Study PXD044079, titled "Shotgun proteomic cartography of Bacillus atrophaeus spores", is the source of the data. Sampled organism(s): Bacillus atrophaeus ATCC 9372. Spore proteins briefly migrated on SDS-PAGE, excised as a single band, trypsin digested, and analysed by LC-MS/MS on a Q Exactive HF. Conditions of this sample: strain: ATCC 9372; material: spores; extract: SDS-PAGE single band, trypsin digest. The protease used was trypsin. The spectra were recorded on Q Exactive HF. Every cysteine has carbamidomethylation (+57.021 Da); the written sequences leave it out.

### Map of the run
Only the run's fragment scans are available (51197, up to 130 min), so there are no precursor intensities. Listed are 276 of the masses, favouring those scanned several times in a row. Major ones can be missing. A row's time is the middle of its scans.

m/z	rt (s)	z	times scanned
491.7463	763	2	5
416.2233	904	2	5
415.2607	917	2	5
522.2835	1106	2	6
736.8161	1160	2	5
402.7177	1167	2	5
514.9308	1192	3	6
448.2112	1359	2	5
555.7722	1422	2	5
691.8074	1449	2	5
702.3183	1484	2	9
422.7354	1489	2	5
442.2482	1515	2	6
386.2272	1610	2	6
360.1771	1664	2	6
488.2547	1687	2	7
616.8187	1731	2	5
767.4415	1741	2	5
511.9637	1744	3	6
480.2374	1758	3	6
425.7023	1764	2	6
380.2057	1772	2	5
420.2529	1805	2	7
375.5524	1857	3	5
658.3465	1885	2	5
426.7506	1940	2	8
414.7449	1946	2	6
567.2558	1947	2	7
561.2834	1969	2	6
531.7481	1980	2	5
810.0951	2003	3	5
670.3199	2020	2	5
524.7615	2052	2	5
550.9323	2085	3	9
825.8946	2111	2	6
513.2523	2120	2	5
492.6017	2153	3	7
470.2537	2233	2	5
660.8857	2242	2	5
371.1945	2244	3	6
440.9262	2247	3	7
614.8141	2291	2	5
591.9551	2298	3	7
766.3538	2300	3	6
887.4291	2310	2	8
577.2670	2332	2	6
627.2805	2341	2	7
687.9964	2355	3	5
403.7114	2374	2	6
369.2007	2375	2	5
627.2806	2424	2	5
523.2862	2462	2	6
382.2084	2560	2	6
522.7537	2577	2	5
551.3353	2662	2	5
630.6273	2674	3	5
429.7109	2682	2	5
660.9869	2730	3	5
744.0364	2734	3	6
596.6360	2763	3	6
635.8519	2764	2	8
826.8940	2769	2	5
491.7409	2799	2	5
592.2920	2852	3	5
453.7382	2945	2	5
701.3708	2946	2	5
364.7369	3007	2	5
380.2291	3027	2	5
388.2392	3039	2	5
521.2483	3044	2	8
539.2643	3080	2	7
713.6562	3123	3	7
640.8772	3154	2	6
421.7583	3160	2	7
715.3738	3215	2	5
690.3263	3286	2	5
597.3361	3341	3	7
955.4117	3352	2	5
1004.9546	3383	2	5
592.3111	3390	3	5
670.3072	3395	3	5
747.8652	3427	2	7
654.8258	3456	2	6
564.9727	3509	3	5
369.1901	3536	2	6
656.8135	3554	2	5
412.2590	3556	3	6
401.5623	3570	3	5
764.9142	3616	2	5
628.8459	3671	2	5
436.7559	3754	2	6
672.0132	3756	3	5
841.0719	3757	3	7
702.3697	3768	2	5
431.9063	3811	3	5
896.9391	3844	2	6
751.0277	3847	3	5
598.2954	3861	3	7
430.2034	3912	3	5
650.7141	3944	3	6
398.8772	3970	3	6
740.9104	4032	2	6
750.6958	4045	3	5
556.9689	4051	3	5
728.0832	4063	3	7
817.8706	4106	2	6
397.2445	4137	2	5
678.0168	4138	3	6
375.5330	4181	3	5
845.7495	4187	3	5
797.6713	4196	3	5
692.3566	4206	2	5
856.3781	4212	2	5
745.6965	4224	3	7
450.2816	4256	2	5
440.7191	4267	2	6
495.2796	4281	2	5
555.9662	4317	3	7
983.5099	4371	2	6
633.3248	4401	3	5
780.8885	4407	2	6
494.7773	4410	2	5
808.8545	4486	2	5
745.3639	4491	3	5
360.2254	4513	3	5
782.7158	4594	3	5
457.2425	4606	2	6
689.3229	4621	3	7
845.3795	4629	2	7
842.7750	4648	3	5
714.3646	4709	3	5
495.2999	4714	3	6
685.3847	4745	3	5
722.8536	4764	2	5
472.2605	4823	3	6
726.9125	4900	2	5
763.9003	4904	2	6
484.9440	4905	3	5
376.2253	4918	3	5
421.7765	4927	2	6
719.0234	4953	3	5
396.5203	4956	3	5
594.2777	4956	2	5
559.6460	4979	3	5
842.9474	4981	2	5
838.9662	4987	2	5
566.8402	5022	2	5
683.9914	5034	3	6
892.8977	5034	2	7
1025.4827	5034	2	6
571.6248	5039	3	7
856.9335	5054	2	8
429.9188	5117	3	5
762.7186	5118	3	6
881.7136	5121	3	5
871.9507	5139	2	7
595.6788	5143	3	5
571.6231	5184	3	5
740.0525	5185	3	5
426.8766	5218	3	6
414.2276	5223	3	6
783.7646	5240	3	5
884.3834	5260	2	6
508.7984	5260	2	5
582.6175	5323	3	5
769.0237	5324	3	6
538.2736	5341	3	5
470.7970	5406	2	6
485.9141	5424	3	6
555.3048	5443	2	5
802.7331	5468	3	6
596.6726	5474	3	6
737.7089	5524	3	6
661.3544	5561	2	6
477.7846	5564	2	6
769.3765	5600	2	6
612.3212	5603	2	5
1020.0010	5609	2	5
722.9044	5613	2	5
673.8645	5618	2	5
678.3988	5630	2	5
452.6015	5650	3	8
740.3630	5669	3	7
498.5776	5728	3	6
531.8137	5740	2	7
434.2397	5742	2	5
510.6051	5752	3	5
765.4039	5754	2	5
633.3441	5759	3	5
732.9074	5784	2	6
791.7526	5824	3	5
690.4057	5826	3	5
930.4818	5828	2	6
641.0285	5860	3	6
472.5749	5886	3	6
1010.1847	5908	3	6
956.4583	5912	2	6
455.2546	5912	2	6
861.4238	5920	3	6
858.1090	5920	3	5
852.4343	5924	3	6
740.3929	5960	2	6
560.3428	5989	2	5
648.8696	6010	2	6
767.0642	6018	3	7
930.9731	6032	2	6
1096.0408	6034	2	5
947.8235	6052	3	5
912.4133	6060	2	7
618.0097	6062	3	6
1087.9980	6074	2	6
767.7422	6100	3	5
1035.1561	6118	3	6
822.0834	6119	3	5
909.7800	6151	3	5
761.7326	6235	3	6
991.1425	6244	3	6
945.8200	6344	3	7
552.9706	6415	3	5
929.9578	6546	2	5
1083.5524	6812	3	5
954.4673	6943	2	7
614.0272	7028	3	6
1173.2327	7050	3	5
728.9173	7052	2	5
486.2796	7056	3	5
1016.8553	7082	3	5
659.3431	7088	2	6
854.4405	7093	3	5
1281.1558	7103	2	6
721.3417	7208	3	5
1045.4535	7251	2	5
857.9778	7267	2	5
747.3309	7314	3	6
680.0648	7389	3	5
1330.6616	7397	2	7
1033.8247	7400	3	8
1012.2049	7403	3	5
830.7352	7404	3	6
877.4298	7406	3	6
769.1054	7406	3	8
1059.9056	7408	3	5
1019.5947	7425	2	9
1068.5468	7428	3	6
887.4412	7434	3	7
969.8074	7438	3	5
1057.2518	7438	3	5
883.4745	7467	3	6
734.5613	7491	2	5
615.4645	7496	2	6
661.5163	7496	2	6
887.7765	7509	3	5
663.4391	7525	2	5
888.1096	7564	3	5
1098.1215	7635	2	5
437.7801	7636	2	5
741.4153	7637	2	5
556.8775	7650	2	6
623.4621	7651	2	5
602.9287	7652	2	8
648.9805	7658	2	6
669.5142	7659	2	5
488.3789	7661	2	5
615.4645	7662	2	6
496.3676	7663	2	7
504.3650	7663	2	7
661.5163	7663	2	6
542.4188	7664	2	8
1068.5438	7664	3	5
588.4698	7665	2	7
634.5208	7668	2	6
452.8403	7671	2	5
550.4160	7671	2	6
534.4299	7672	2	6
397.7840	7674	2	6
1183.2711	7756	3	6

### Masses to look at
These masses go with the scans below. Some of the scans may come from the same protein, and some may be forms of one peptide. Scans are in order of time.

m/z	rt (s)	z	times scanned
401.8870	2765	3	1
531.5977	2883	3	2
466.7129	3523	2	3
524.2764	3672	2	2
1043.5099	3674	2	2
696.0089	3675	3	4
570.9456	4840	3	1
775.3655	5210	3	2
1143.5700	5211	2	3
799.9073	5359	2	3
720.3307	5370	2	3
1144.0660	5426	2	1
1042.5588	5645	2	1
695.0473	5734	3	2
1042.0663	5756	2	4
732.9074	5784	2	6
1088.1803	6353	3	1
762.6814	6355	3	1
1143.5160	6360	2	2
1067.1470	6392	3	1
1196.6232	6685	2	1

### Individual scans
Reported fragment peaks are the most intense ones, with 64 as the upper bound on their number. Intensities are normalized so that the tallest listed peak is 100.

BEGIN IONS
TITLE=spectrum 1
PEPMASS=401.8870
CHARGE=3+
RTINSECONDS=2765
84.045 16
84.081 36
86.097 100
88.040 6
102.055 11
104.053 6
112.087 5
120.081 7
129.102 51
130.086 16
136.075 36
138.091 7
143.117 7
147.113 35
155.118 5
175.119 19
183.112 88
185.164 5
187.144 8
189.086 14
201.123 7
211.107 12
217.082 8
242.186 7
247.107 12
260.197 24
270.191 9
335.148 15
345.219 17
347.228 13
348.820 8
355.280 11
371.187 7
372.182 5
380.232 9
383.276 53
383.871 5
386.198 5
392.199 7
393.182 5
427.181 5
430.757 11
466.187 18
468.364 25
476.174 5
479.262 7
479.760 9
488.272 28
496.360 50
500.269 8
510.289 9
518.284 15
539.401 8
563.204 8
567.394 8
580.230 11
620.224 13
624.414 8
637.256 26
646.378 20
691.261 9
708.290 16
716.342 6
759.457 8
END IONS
Potential peptides:
1) RILIAGNMCR | high
Source protein: Uncharacterized protein (BATR1942_03655, A0ABM5LV06)
Interpreted peaks: 175.119 y1, 335.148 y2, 466.187 y3, 580.230 y4, 637.256 y5, 708.290 y6, 270.191 b2, 383.276 b3, 496.360 b4, 567.394 b5, 624.414 b6, 563.204 y4-NH3, 620.224 y5-NH3, 691.261 y6-NH3, 355.280 a3, 468.364 a4, 539.401 a5, 86.097 immonium L/I, 104.053 immonium M, 112.087 immonium R-NH3

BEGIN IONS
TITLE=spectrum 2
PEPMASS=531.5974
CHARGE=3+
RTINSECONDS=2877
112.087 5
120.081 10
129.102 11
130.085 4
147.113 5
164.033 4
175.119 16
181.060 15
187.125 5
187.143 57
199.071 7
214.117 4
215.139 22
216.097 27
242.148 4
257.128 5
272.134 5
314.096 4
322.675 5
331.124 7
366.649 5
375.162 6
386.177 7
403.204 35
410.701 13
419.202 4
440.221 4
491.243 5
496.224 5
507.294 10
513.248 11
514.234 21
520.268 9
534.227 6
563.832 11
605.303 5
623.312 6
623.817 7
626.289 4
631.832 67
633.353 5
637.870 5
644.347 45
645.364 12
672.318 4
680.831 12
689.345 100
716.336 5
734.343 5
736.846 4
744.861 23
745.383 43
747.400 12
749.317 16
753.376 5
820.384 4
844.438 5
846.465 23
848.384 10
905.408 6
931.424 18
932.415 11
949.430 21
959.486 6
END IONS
Potential peptides:
1) SQDFRDVTIQNNR | high
Source protein: Uncharacterized protein (BATR1942_03655, A0ABM5LV06)
Interpreted peaks: 175.119 y1, 403.204 y3, 644.347 y5, 322.675 y5(2+), 745.383 y6, 959.486 y8, 631.832 y10(2+), 689.345 y11(2+), 753.376 y12(2+), 216.097 b2, 331.124 b3, 749.317 b6, 375.162 b6(2+), 848.384 b7, 949.430 b8, 272.134 y2-NH3, 386.177 y3-NH3, 513.248 y4-H2O, 514.234 y4-NH3, 623.312 y10-NH3(2+), 680.831 y11-NH3(2+), 744.861 y12-NH3(2+), 199.071 b2-NH3, 314.096 b3-NH3, 366.649 b6-NH3(2+), 931.424 b8-H2O, 932.415 b8-NH3, 242.148 internal IQ, 419.202 internal DFR, 534.227 internal DFRD, 112.087 immonium R-NH3, 120.081 immonium F, 623.817 y10-NH3(2+) 13C
Likely interfering peptide: TIVNISSGAAK/2 at m/z 530.80, with 147.113 y1, 215.139 b2, 520.268 y6, 633.353 y7, 747.400 y8, 846.465 y9

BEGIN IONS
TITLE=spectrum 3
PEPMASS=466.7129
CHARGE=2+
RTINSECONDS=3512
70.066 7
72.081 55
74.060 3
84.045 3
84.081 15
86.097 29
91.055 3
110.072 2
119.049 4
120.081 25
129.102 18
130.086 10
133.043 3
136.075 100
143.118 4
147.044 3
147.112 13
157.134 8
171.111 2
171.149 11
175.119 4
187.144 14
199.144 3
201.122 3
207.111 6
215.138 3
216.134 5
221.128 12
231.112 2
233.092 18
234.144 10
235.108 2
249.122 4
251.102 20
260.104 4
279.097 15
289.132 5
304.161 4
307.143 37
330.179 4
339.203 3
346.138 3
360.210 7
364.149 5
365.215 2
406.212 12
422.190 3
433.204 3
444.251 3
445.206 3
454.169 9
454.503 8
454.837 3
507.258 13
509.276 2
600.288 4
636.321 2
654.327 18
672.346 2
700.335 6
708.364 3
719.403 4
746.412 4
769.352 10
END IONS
Potential peptides:
1) YDFTVCK | high
Source protein: Uncharacterized protein (BATR1942_03655, A0ABM5LV06)
Interpreted peaks: 147.112 y1, 307.143 y2, 406.212 y3, 507.258 y4, 654.327 y5, 769.352 y6, 279.097 b2, 129.102 y1-H2O, 130.086 y1-NH3, 289.132 y2-H2O, 636.321 y5-H2O, 251.102 a2, 201.122 internal TV, 221.128 internal FT-CO, 231.112 internal FT-H2O, 249.122 internal FT, 260.104 internal VC, 346.138 internal DFT-H2O, 364.149 internal DFT, 72.081 immonium V, 74.060 immonium T, 84.081 immonium K-NH3, 120.081 immonium F, 133.043 immonium C(cam), 136.075 immonium Y

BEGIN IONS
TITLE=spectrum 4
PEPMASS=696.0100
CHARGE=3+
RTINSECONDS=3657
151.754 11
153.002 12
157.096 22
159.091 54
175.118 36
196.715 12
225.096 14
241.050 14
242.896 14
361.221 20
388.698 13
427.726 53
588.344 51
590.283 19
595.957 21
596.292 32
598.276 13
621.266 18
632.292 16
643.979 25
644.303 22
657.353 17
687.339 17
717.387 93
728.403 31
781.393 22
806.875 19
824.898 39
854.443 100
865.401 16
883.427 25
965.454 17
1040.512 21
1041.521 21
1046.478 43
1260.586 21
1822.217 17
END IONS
Potential peptides:
1) GVGSHSSTIGYWHENISVR | high
Source protein: Uncharacterized protein (BATR1942_03655, A0ABM5LV06)
Interpreted peaks: 175.118 y1, 361.221 y3, 588.344 y5, 717.387 y6, 854.443 y7, 427.726 y7(2+), 1040.512 y8, 1260.586 y10, 687.339 y11(2+), 781.393 y13(2+), 824.898 y14(2+), 965.454 y17(2+), 643.979 y17(3+), 157.096 b2, 883.427 b10, 1046.478 b11, 806.875 b15(2+), 865.401 b10-H2O, 225.096 internal SH, 159.091 immonium W, 1041.521 y8 13C

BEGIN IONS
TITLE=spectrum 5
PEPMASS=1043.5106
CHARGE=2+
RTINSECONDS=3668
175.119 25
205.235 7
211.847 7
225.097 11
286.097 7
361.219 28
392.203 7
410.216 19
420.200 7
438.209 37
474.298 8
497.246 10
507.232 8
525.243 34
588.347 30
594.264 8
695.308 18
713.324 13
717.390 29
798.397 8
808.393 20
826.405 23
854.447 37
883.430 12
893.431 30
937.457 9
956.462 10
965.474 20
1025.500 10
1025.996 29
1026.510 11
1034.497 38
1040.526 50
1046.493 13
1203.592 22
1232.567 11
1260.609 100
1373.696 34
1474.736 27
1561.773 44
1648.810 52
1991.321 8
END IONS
Same neutral mass as scan 4, in a different charge state and at about the same time. Shared peaks include scan 4's y1, y3, y5, y6, y7, y8, y10 and y17(2+).
Potential peptides:
1) GVGSHSSTIGYWHENISVR | high
Source protein: Uncharacterized protein (BATR1942_03655, A0ABM5LV06)
Interpreted peaks: 175.119 y1, 361.219 y3, 474.298 y4, 588.347 y5, 717.390 y6, 854.447 y7, 1040.526 y8, 1203.592 y9, 1260.609 y10, 1373.696 y11, 1474.736 y12, 1561.773 y13, 1648.810 y14, 893.431 y15(2+), 965.474 y17(2+), 438.209 b5, 525.243 b6, 713.324 b8, 826.405 b9, 883.430 b10, 1046.493 b11, 1232.567 b12, 956.462 b18(2+), 420.200 b5-H2O, 507.232 b6-H2O, 594.264 b7-H2O, 695.308 b8-H2O, 808.393 b9-H2O, 410.216 a5, 497.246 a6, 1034.497 precursor-H2O(2+), 225.097 internal SH

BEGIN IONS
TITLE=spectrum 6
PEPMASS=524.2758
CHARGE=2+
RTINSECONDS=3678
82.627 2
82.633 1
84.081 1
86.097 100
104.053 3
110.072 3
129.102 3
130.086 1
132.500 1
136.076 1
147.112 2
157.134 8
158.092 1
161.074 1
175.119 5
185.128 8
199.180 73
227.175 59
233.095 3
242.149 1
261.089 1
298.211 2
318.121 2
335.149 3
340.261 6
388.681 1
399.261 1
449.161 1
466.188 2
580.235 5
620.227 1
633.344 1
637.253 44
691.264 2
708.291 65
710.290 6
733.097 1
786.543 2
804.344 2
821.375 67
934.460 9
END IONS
Relative to scan 1, the neutral mass is about 156.10 Da lighter. Recurring here: that scan's y1, y2, y3, y4, y5 and y6. Shifted by that mass: scan 1's b3 to 227.175 (b2 here), b4 to 340.261 (b3 here).
Potential peptides:
1) ILIAGNMCR | high
Source protein: Uncharacterized protein (BATR1942_03655, A0ABM5LV06)
Interpreted peaks: 175.119 y1, 335.149 y2, 466.188 y3, 580.235 y4, 637.253 y5, 708.291 y6, 821.375 y7, 934.460 y8, 227.175 b2, 340.261 b3, 158.092 y1-NH3, 318.121 y2-NH3, 449.161 y3-NH3, 620.227 y5-NH3, 691.264 y6-NH3, 804.344 y7-NH3, 199.180 a2, 157.134 internal IA-CO, 185.128 internal IA, 242.149 internal IAG, 298.211 internal LIA, 86.097 immonium L/I, 104.053 immonium M

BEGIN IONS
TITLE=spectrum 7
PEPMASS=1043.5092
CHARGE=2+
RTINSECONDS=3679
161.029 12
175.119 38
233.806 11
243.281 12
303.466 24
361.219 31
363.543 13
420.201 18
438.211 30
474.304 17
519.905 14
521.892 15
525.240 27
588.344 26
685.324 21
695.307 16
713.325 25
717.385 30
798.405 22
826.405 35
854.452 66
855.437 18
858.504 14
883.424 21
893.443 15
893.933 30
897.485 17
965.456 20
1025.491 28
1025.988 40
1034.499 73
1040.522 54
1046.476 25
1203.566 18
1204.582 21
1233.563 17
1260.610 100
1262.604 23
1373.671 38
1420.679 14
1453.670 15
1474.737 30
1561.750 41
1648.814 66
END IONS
Same precursor as scan 5 and at about the same time. The peaks in common include that scan's y8, y10, y11, y12, y13, y14, y15(2+) and y17(2+).
Potential peptides:
1) GVGSHSSTIGYWHENISVR | high
Source protein: Uncharacterized protein (BATR1942_03655, A0ABM5LV06)
Interpreted peaks: 175.119 y1, 361.219 y3, 474.304 y4, 588.344 y5, 717.385 y6, 854.452 y7, 1040.522 y8, 1260.610 y10, 1373.671 y11, 1474.737 y12, 1561.750 y13, 1648.814 y14, 893.443 y15(2+), 965.456 y17(2+), 438.211 b5, 525.240 b6, 713.325 b8, 826.405 b9, 883.424 b10, 1046.476 b11, 685.324 b13(2+), 420.201 b5-H2O, 695.307 b8-H2O, 798.405 a9, 1034.499 precursor-H2O(2+)

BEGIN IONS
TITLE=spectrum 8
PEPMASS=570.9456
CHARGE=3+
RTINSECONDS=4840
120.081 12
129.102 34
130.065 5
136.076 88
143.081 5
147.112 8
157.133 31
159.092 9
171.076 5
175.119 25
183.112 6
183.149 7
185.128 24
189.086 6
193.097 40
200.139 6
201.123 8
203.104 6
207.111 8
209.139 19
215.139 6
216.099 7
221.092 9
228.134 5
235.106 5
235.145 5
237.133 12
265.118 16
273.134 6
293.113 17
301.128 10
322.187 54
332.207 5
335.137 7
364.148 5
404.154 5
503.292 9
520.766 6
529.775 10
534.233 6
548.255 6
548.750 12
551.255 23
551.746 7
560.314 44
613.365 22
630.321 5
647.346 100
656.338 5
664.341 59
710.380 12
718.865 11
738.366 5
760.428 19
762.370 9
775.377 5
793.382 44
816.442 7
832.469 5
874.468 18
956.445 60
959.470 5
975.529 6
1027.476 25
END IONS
Potential peptides:
1) GYNWNTTNISGNTLR | high
Source protein: Uncharacterized protein (BATR1942_03655, A0ABM5LV06)
Interpreted peaks: 175.119 y1, 503.292 y4, 560.314 y5, 647.346 y6, 760.428 y7, 874.468 y8, 975.529 y9, 221.092 b2, 335.137 b3, 630.321 y6-NH3, 193.097 a2, 136.076 immonium Y, 159.092 immonium W

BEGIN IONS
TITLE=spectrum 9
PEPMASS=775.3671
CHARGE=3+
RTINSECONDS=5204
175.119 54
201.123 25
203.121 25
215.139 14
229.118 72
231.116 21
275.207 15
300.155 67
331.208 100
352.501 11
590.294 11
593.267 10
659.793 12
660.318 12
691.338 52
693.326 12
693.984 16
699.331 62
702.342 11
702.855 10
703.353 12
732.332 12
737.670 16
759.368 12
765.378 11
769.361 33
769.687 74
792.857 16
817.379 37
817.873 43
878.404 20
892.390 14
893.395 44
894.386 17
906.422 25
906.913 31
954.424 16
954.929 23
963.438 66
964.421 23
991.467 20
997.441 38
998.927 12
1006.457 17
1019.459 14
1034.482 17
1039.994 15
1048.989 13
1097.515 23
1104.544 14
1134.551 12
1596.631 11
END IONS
Potential peptides: unknown

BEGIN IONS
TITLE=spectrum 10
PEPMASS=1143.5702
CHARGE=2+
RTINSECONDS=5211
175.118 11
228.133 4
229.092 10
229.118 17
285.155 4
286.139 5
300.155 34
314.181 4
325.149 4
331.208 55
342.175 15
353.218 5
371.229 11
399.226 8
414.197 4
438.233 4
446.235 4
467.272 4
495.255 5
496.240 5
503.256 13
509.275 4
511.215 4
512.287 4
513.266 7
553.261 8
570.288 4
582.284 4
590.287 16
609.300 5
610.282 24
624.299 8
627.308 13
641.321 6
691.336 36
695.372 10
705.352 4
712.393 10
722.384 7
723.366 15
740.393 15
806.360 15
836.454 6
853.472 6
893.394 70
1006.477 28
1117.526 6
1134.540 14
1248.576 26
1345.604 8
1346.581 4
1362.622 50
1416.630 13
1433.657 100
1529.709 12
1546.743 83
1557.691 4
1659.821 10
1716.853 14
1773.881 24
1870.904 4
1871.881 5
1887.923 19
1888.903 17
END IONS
Potential peptides:
1) LDAVNGGIIANNQISDTSGDGVR | high
Source protein: Uncharacterized protein (BATR1942_03655, A0ABM5LV06)
Interpreted peaks: 175.118 y1, 331.208 y3, 446.235 y4, 503.256 y5, 590.287 y6, 691.336 y7, 806.360 y8, 893.394 y9, 1006.477 y10, 1134.540 y11, 1248.576 y12, 1362.622 y13, 1433.657 y14, 1546.743 y15, 1659.821 y16, 1716.853 y17, 1773.881 y18, 1887.923 y19, 229.118 b2, 300.155 b3, 399.226 b4, 513.266 b5, 570.288 b6, 627.308 b7, 740.393 b8, 853.472 b9, 314.181 y3-NH3, 1345.604 y13-NH3, 1416.630 y14-NH3, 1529.709 y15-NH3, 495.255 b5-H2O, 496.240 b5-NH3, 553.261 b6-NH3, 609.300 b7-H2O, 610.282 b7-NH3, 722.384 b8-H2O, 723.366 b8-NH3, 836.454 b9-NH3, 371.229 a4, 712.393 a8, 228.133 internal GGI, 229.092 internal NN, 285.155 internal AVN, 286.139 internal DAV, 342.175 internal AVNG

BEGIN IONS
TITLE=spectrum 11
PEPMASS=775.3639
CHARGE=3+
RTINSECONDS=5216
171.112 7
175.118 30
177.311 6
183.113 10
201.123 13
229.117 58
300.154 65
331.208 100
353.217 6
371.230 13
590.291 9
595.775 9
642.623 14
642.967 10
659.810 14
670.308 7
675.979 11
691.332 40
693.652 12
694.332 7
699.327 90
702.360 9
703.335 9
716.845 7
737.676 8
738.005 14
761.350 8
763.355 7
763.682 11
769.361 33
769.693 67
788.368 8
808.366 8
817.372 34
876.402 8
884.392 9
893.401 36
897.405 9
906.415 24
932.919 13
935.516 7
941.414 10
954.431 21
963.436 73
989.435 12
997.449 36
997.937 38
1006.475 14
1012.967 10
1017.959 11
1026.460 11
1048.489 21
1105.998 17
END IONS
Potential peptides: none found

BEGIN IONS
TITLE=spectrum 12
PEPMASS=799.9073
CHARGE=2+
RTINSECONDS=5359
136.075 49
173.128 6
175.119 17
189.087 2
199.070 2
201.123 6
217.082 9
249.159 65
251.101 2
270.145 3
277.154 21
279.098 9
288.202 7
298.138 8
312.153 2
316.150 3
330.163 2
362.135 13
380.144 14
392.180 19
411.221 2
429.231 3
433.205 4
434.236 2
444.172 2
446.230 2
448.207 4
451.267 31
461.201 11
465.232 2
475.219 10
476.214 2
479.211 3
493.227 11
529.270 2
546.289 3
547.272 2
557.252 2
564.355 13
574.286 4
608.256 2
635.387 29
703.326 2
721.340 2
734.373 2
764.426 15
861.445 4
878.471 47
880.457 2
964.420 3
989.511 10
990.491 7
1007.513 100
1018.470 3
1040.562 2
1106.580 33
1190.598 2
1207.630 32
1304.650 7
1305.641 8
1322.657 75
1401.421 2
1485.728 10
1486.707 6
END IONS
Potential peptides:
1) IYDTVENEAIYIR | high
Source protein: Uncharacterized protein (BATR1942_03655, A0ABM5LV06)
Interpreted peaks: 175.119 y1, 288.202 y2, 451.267 y3, 564.355 y4, 635.387 y5, 764.426 y6, 878.471 y7, 1007.513 y8, 1106.580 y9, 1207.630 y10, 1322.657 y11, 1485.728 y12, 277.154 b2, 392.180 b3, 493.227 b4, 721.340 b6, 964.420 b8, 434.236 y3-NH3, 861.445 y7-NH3, 989.511 y8-H2O, 990.491 y8-NH3, 1190.598 y10-NH3, 1304.650 y11-H2O, 1305.641 y11-NH3, 475.219 b4-H2O, 574.286 b5-H2O, 703.326 b6-H2O, 249.159 a2, 465.232 a4, 173.128 internal TV-CO, 189.087 internal DT-CO, 199.070 internal DT-H2O, 201.123 internal TV, 217.082 internal DT, 251.101 internal YD-CO, 279.098 internal YD, 298.138 internal DTV-H2O, 312.153 internal TVE-H2O, 316.150 internal DTV, 330.163 internal TVE, 362.135 internal YDT-H2O, 380.144 internal YDT, 444.172 internal ENEA, 479.211 internal YDTV, 136.075 immonium Y

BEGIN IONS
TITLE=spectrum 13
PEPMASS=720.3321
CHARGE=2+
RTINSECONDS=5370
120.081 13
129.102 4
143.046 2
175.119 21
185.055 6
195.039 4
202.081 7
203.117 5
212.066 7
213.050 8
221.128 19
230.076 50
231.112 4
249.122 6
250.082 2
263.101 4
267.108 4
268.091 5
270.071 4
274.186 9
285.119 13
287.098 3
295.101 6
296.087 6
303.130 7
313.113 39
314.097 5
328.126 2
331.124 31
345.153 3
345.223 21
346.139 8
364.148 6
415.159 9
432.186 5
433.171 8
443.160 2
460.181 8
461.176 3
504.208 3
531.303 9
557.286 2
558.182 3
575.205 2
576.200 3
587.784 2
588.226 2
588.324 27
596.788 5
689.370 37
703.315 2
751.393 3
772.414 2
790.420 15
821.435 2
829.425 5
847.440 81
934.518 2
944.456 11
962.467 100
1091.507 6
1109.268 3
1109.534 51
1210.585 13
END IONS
Potential peptides:
1) DNTFDGTTGWAVR | high
Source protein: Uncharacterized protein (BATR1942_03655, A0ABM5LV06)
Interpreted peaks: 175.119 y1, 274.186 y2, 345.223 y3, 531.303 y4, 588.324 y5, 689.370 y6, 790.420 y7, 847.440 y8, 962.467 y9, 1109.534 y10, 1210.585 y11, 230.076 b2, 331.124 b3, 772.414 y7-H2O, 829.425 y8-H2O, 944.456 y9-H2O, 596.788 y11-H2O(2+), 212.066 b2-H2O, 213.050 b2-NH3, 313.113 b3-H2O, 314.097 b3-NH3, 460.181 b4-H2O, 575.205 b5-H2O, 202.081 a2, 303.130 a3, 221.128 internal TF-CO, 231.112 internal TF-H2O, 249.122 internal TF, 263.101 internal FD, 345.153 internal TGW, 346.139 internal TFD-H2O, 364.148 internal TFD, 120.081 immonium F

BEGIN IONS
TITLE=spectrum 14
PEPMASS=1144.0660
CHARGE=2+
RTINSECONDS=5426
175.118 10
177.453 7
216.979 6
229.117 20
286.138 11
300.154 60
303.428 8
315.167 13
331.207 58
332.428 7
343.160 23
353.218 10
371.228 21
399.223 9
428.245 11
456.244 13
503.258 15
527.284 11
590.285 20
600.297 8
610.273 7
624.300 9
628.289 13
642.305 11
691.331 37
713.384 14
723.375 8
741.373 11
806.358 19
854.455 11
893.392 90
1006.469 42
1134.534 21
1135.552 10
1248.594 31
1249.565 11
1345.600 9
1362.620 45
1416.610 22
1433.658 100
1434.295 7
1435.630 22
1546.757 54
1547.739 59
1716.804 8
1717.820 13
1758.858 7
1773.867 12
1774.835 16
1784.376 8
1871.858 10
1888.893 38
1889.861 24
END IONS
Relative to scan 10, this peptide measures about 0.99 Da heavier. Recurring here: that scan's y8, y9, y10, y11, y13, y14, y15 and y18. Shifted by that mass: that scan's b7 to 628.289, b8 to 741.373, b9 to 854.455, y19 to 1888.893.
Potential peptides:
1) LDAVN(deam)GGIIANNQISDTSGDGVR | fairly high
Source protein: Uncharacterized protein (BATR1942_03655, A0ABM5LV06)
Interpreted peaks: 175.118 y1, 331.207 y3, 503.258 y5, 590.285 y6, 691.331 y7, 806.358 y8, 893.392 y9, 1006.469 y10, 1134.534 y11, 1362.620 y13, 1433.658 y14, 1546.757 y15, 1773.867 y18, 1888.893 y19, 229.117 b2, 300.154 b3, 399.223 b4, 628.289 b7, 741.373 b8, 854.455 b9, 1345.600 y13-NH3, 1871.858 y19-NH3, 610.273 b7-H2O, 371.228 a4, 600.297 a7, 713.384 a8, 1135.552 precursor-NH3(2+), 286.138 internal DAV, 343.160 internal AVN(deam)G

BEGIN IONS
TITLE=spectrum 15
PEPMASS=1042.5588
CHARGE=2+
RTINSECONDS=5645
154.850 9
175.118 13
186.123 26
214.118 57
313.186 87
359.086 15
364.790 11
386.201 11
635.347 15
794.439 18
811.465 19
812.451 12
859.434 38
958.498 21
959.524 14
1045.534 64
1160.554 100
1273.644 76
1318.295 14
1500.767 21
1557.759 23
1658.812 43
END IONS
Potential peptides:
1) NVVITGNIIN(deam)SVGGSNQAGIR | fairly high
Source protein: Uncharacterized protein (BATR1942_03655, A0ABM5LV06)
Interpreted peaks: 175.118 y1, 859.434 y9, 958.498 y10, 1045.534 y11, 1160.554 y12, 1273.644 y13, 1500.767 y15, 214.118 b2, 313.186 b3, 811.465 b8, 794.439 b8-NH3, 186.123 a2, 386.201 internal ITGN

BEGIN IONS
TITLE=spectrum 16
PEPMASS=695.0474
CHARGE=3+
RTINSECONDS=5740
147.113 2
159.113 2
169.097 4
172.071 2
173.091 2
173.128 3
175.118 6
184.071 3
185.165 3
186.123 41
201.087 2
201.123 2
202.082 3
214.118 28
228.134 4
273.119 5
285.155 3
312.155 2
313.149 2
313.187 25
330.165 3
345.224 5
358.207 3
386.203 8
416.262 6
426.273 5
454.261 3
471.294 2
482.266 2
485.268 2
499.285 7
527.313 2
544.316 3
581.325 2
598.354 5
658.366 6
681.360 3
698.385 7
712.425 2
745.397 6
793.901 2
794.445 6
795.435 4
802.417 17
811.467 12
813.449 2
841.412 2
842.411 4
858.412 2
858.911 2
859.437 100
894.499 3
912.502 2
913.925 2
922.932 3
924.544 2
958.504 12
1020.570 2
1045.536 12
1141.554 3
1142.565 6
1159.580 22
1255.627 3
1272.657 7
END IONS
Relative to scan 15, the neutral mass is about 0.98 Da lighter. Recurring here: scan 15's b2, b3, b8, y1, y9, y10 and y11. Shifted by that mass: that scan's y12 to 1159.580, y13 to 1272.657.
Potential peptides:
1) NVVITGNIINSVGGSNQAGIR | high
Source protein: Uncharacterized protein (BATR1942_03655, A0ABM5LV06)
Interpreted peaks: 175.118 y1, 345.224 y3, 416.262 y4, 544.316 y5, 658.366 y6, 745.397 y7, 802.417 y8, 859.437 y9, 958.504 y10, 1045.536 y11, 1159.580 y12, 1272.657 y13, 214.118 b2, 313.187 b3, 426.273 b4, 527.313 b5, 698.385 b7, 811.467 b8, 924.544 b9, 842.411 y9-NH3, 1141.554 y12-H2O, 1142.565 y12-NH3, 1255.627 y13-NH3, 681.360 b7-NH3, 794.445 b8-NH3, 1020.570 b10-H2O, 186.123 a2, 172.071 internal GN, 184.071 internal NS-H2O, 202.082 internal NS, 228.134 internal NI, 273.119 internal TGN, 285.155 internal GNI, 386.203 internal ITGN

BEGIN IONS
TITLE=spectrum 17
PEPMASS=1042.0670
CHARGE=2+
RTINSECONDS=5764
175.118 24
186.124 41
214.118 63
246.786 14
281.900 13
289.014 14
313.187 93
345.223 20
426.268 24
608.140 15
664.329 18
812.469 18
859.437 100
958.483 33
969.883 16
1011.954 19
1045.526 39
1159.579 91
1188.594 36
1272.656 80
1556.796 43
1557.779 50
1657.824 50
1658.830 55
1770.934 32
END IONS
The same neutral mass as scan 16, at another charge and at about the same time. Recurring here: scan 16's b4, y1, y3, y9, y10, y11, y12 and y13.
Potential peptides:
1) NVVITGNIINSVGGSNQAGIR | high
Source protein: Uncharacterized protein (BATR1942_03655, A0ABM5LV06)
Interpreted peaks: 175.118 y1, 345.223 y3, 859.437 y9, 958.483 y10, 1045.526 y11, 1159.579 y12, 1272.656 y13, 1556.796 y16, 1657.824 y17, 1770.934 y18, 214.118 b2, 313.187 b3, 426.268 b4, 186.124 a2, 1658.830 y17 13C

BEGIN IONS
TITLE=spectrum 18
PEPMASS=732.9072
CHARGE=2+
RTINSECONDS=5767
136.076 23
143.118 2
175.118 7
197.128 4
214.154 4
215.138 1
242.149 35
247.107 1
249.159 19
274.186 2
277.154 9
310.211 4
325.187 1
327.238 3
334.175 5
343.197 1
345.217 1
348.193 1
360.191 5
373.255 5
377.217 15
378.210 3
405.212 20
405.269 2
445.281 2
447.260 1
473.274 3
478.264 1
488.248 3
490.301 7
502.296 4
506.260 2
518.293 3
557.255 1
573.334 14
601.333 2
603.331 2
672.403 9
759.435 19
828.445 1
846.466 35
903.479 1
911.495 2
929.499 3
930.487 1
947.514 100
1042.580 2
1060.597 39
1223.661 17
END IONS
Potential peptides:
1) AGIYITSSVAEVVR | high
Source protein: Uncharacterized protein (BATR1942_03655, A0ABM5LV06)
Interpreted peaks: 175.118 y1, 274.186 y2, 373.255 y3, 502.296 y4, 573.334 y5, 672.403 y6, 759.435 y7, 846.466 y8, 947.514 y9, 1060.597 y10, 1223.661 y11, 242.149 b3, 405.212 b4, 518.293 b5, 929.499 y9-H2O, 930.487 y9-NH3, 1042.580 y10-H2O, 603.331 y11-H2O(2+), 601.333 b6-H2O, 214.154 a3, 377.217 a4, 490.301 a5, 197.128 internal IT-H2O, 215.138 internal IT, 249.159 internal IY-CO, 277.154 internal IY, 334.175 internal GIY, 447.260 internal GIYI, 136.076 immonium Y

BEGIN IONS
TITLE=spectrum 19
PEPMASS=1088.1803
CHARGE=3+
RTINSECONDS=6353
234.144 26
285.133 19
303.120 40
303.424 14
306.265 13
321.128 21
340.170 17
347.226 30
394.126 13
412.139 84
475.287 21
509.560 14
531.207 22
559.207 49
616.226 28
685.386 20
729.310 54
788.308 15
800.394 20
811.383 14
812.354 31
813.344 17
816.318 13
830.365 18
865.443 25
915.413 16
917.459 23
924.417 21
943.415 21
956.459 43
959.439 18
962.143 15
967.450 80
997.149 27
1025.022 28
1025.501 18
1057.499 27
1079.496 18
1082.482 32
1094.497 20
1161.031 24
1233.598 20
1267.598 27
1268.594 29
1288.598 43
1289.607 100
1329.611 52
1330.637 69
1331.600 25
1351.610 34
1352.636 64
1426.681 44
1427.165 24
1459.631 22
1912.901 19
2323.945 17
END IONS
Potential peptides:
1) NCHFGITISAIDPTNPGHTLNDNFEQLSK with a sodium ion in place of a proton (+21.982 Da) (unlocalised) | low
Source protein: Uncharacterized protein (BATR1942_03655, A0ABM5LV06), if the peptide is right
Interpreted peaks: 234.144 y2, 347.226 y3, 475.287 y4, 865.443 y7, 1330.637 y11, 811.383 y14(2+), 967.450 y17(2+), 1267.598 y23(2+), 1352.636 y25(2+), 412.139 b3, 559.207 b4, 616.226 b5, 729.310 b6, 830.365 b7, 1329.611 b12, 1426.681 b13, 394.126 b3-H2O, 812.354 b7-H2O, 813.344 b7-NH3, 531.207 a4, 1082.482 precursor-NH3(3+), 285.133 internal HF

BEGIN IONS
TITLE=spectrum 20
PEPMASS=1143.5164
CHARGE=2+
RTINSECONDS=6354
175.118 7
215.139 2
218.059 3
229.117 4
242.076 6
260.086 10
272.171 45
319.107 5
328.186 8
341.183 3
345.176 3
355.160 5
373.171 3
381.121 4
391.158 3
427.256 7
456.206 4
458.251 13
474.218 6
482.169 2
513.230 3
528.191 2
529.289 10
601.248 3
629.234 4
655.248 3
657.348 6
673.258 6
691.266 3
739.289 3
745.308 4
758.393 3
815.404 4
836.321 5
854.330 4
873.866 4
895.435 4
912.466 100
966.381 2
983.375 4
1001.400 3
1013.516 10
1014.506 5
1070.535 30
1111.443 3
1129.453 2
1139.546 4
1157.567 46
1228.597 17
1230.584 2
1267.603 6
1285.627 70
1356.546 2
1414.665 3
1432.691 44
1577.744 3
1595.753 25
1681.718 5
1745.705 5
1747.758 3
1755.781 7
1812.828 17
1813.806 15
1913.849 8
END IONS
Potential peptides:
1) DGSITGCYFGASGTPGTQAWPR | high
Source protein: Uncharacterized protein (BATR1942_03655, A0ABM5LV06)
Interpreted peaks: 175.118 y1, 272.171 y2, 458.251 y3, 529.289 y4, 657.348 y5, 758.393 y6, 815.404 y7, 912.466 y8, 1013.516 y9, 1070.535 y10, 1157.567 y11, 1228.597 y12, 1285.627 y13, 1432.691 y14, 1595.753 y15, 1755.781 y16, 1812.828 y17, 1913.849 y18, 260.086 b3, 373.171 b4, 474.218 b5, 691.266 b7, 854.330 b8, 1001.400 b9, 1129.453 b11, 895.435 y8-NH3, 1139.546 y11-H2O, 1267.603 y13-H2O, 1414.665 y14-H2O, 1577.744 y15-H2O, 242.076 b3-H2O, 355.160 b4-H2O, 456.206 b5-H2O, 513.230 b6-H2O, 673.258 b7-H2O, 836.321 b8-H2O, 1111.443 b11-H2O, 1356.546 b14-H2O, 345.176 a4, 215.139 internal IT, 218.059 internal GC, 319.107 internal TGC, 381.121 internal GCY, 482.169 internal TGCY, 528.191 internal GCYF

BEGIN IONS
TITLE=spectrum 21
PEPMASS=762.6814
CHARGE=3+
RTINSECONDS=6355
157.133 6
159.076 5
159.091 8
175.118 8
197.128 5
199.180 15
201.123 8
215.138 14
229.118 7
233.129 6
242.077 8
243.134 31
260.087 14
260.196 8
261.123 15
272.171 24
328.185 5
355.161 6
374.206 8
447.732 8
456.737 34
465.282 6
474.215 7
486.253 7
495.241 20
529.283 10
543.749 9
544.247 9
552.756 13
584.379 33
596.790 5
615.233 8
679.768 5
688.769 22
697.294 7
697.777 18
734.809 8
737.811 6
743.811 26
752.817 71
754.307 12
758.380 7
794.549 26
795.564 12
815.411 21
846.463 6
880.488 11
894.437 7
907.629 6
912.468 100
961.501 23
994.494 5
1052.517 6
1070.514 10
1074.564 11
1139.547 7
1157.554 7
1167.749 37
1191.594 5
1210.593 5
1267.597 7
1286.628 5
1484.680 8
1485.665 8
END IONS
The same neutral mass as scan 20, in a different charge state and at about the same time. Recurring here: scan 20's b5, y1, y2, y4, y6, y7, y8 and y11.
Potential peptides:
1) DGSITGCYFGASGTPGTQAWPR | fairly high
Source protein: Uncharacterized protein (BATR1942_03655, A0ABM5LV06)
Interpreted peaks: 175.118 y1, 272.171 y2, 529.283 y4, 758.380 y6, 815.411 y7, 912.468 y8, 456.737 y8(2+), 1157.554 y11, 260.087 b3, 474.215 b5, 447.732 y8-H2O(2+), 1052.517 y10-H2O, 1139.547 y11-H2O, 1210.593 y12-H2O, 1267.597 y13-H2O, 242.077 b3-H2O, 355.161 b4-H2O, 159.091 immonium W

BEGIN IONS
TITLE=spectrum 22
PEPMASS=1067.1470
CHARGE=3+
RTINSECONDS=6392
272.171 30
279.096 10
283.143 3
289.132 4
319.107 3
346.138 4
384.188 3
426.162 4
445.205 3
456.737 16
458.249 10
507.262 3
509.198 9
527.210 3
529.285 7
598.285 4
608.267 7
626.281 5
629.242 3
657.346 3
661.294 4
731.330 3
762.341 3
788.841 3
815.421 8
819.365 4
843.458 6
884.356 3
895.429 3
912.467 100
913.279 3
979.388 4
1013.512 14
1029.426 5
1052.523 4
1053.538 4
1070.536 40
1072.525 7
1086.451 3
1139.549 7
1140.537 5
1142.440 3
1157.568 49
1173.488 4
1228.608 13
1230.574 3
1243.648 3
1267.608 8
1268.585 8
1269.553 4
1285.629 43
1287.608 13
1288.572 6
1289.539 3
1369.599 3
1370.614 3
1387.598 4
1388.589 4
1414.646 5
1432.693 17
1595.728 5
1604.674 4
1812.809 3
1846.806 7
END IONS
Relative to scan 21, this peptide measures about 913.40 Da heavier. The peaks in common include scan 21's y2, y4, y7, y8, y8(2+) and y11. Moved by the same mass: that scan's b3 to 1173.488 (b10 here), b5 to 1387.598 (b12 here).
Potential peptides:
1) YDFTVCKDGSITGCYFGASGTPGTQAWPR | high
Source protein: Uncharacterized protein (BATR1942_03655, A0ABM5LV06)
Interpreted peaks: 272.171 y2, 458.249 y3, 529.285 y4, 657.346 y5, 815.421 y7, 912.467 y8, 456.737 y8(2+), 1013.512 y9, 507.262 y9(2+), 1070.536 y10, 1157.568 y11, 1228.608 y12, 1285.629 y13, 1432.693 y14, 1812.809 y17, 279.096 b2, 426.162 b3, 527.210 b4, 626.281 b5, 1029.426 b8, 1086.451 b9, 1173.488 b10, 1387.598 b12, 1604.674 b14, 884.356 b15(2+), 895.429 y8-NH3, 1052.523 y10-H2O, 1139.549 y11-H2O, 1140.537 y11-NH3, 1267.608 y13-H2O, 509.198 b4-H2O, 608.267 b5-H2O, 1269.553 b11-NH3, 1369.599 b12-H2O, 598.285 a5, 289.132 internal CK, 319.107 internal TGC, 384.188 internal PGTQ

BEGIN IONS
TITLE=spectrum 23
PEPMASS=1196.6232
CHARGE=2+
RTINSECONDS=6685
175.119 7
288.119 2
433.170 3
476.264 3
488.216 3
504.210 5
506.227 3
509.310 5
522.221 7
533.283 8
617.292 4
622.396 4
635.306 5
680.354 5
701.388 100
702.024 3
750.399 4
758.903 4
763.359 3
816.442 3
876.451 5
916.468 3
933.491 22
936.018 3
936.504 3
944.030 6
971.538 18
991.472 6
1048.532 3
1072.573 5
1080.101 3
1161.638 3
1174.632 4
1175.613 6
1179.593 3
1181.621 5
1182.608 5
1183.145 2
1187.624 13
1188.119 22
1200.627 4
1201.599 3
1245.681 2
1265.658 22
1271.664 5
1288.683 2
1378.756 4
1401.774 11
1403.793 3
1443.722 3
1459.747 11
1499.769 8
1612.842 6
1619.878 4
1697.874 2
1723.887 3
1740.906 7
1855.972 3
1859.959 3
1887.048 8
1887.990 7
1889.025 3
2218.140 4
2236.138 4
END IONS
Potential peptides:
1) SFSEAIQIDLAQRPGVFGPFGR | high
Source protein: Uncharacterized protein (BATR1942_03655, A0ABM5LV06)
Interpreted peaks: 175.119 y1, 476.264 y4, 533.283 y5, 680.354 y6, 933.491 y9, 1288.683 y12, 1401.774 y13, 701.388 y13(2+), 758.903 y14(2+), 936.018 y17(2+), 971.538 y18(2+), 522.221 b5, 635.306 b6, 763.359 b7, 876.451 b8, 991.472 b9, 1175.613 b11, 1459.747 b13, 1859.959 b17, 2218.140 b21, 916.468 y9-NH3, 1072.573 y10-NH3, 1200.627 y11-NH3, 1271.664 y12-NH3, 1499.769 y14-NH3, 750.399 y14-NH3(2+), 1612.842 y15-NH3, 1740.906 y16-NH3, 433.170 b4-H2O, 504.210 b5-H2O, 617.292 b6-H2O, 1187.624 precursor-H2O(2+), 1188.119 precursor-NH3(2+), 288.119 internal SEA

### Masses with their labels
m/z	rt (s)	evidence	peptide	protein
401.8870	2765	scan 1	RILIAGNMCR	Uncharacterized protein (A0ABM5LV06)
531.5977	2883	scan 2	SQDFRDVTIQNNR	Uncharacterized protein (A0ABM5LV06)
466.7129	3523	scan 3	YDFTVCK	Uncharacterized protein (A0ABM5LV06)
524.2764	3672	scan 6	ILIAGNMCR	Uncharacterized protein (A0ABM5LV06)
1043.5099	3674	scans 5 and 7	GVGSHSSTIGYWHENISVR	Uncharacterized protein (A0ABM5LV06)
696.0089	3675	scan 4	GVGSHSSTIGYWHENISVR	Uncharacterized protein (A0ABM5LV06)
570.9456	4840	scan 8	GYNWNTTNISGNTLR	Uncharacterized protein (A0ABM5LV06)
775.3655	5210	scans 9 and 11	no label	-
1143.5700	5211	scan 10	LDAVNGGIIANNQISDTSGDGVR	Uncharacterized protein (A0ABM5LV06)
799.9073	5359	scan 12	IYDTVENEAIYIR	Uncharacterized protein (A0ABM5LV06)
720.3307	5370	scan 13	DNTFDGTTGWAVR	Uncharacterized protein (A0ABM5LV06)
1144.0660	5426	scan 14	LDAVN(deam)GGIIANNQISDTSGDGVR	Uncharacterized protein (A0ABM5LV06)
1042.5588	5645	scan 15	NVVITGNIIN(deam)SVGGSNQAGIR	Uncharacterized protein (A0ABM5LV06)
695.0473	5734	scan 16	NVVITGNIINSVGGSNQAGIR	Uncharacterized protein (A0ABM5LV06)
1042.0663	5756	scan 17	NVVITGNIINSVGGSNQAGIR	Uncharacterized protein (A0ABM5LV06)
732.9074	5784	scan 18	AGIYITSSVAEVVR	Uncharacterized protein (A0ABM5LV06)
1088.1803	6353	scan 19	NCHFGITISAIDPTNPGHTLNDNFEQLSK with a sodium ion in place of a proton (+21.982 Da); the site is not settled (only a guess)	Uncharacterized protein (A0ABM5LV06), if the peptide is right
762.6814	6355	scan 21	DGSITGCYFGASGTPGTQAWPR	Uncharacterized protein (A0ABM5LV06)
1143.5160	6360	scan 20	DGSITGCYFGASGTPGTQAWPR	Uncharacterized protein (A0ABM5LV06)
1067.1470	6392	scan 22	YDFTVCKDGSITGCYFGASGTPGTQAWPR	Uncharacterized protein (A0ABM5LV06)
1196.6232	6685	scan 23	SFSEAIQIDLAQRPGVFGPFGR	Uncharacterized protein (A0ABM5LV06)

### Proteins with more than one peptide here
- Scans 1, 2, 3, 4, 5, 6, 7, 8, 10, 12, 13, 14, 15, 16, 17, 18, 20, 21, 22 and 23: 14 peptides of Uncharacterized protein (BATR1942_03655, A0ABM5LV06). These scans cover residues 284-381, 411-436, 447-490, 574-583 and 594-607 of its 636 residues. Scan 19 may belong here too.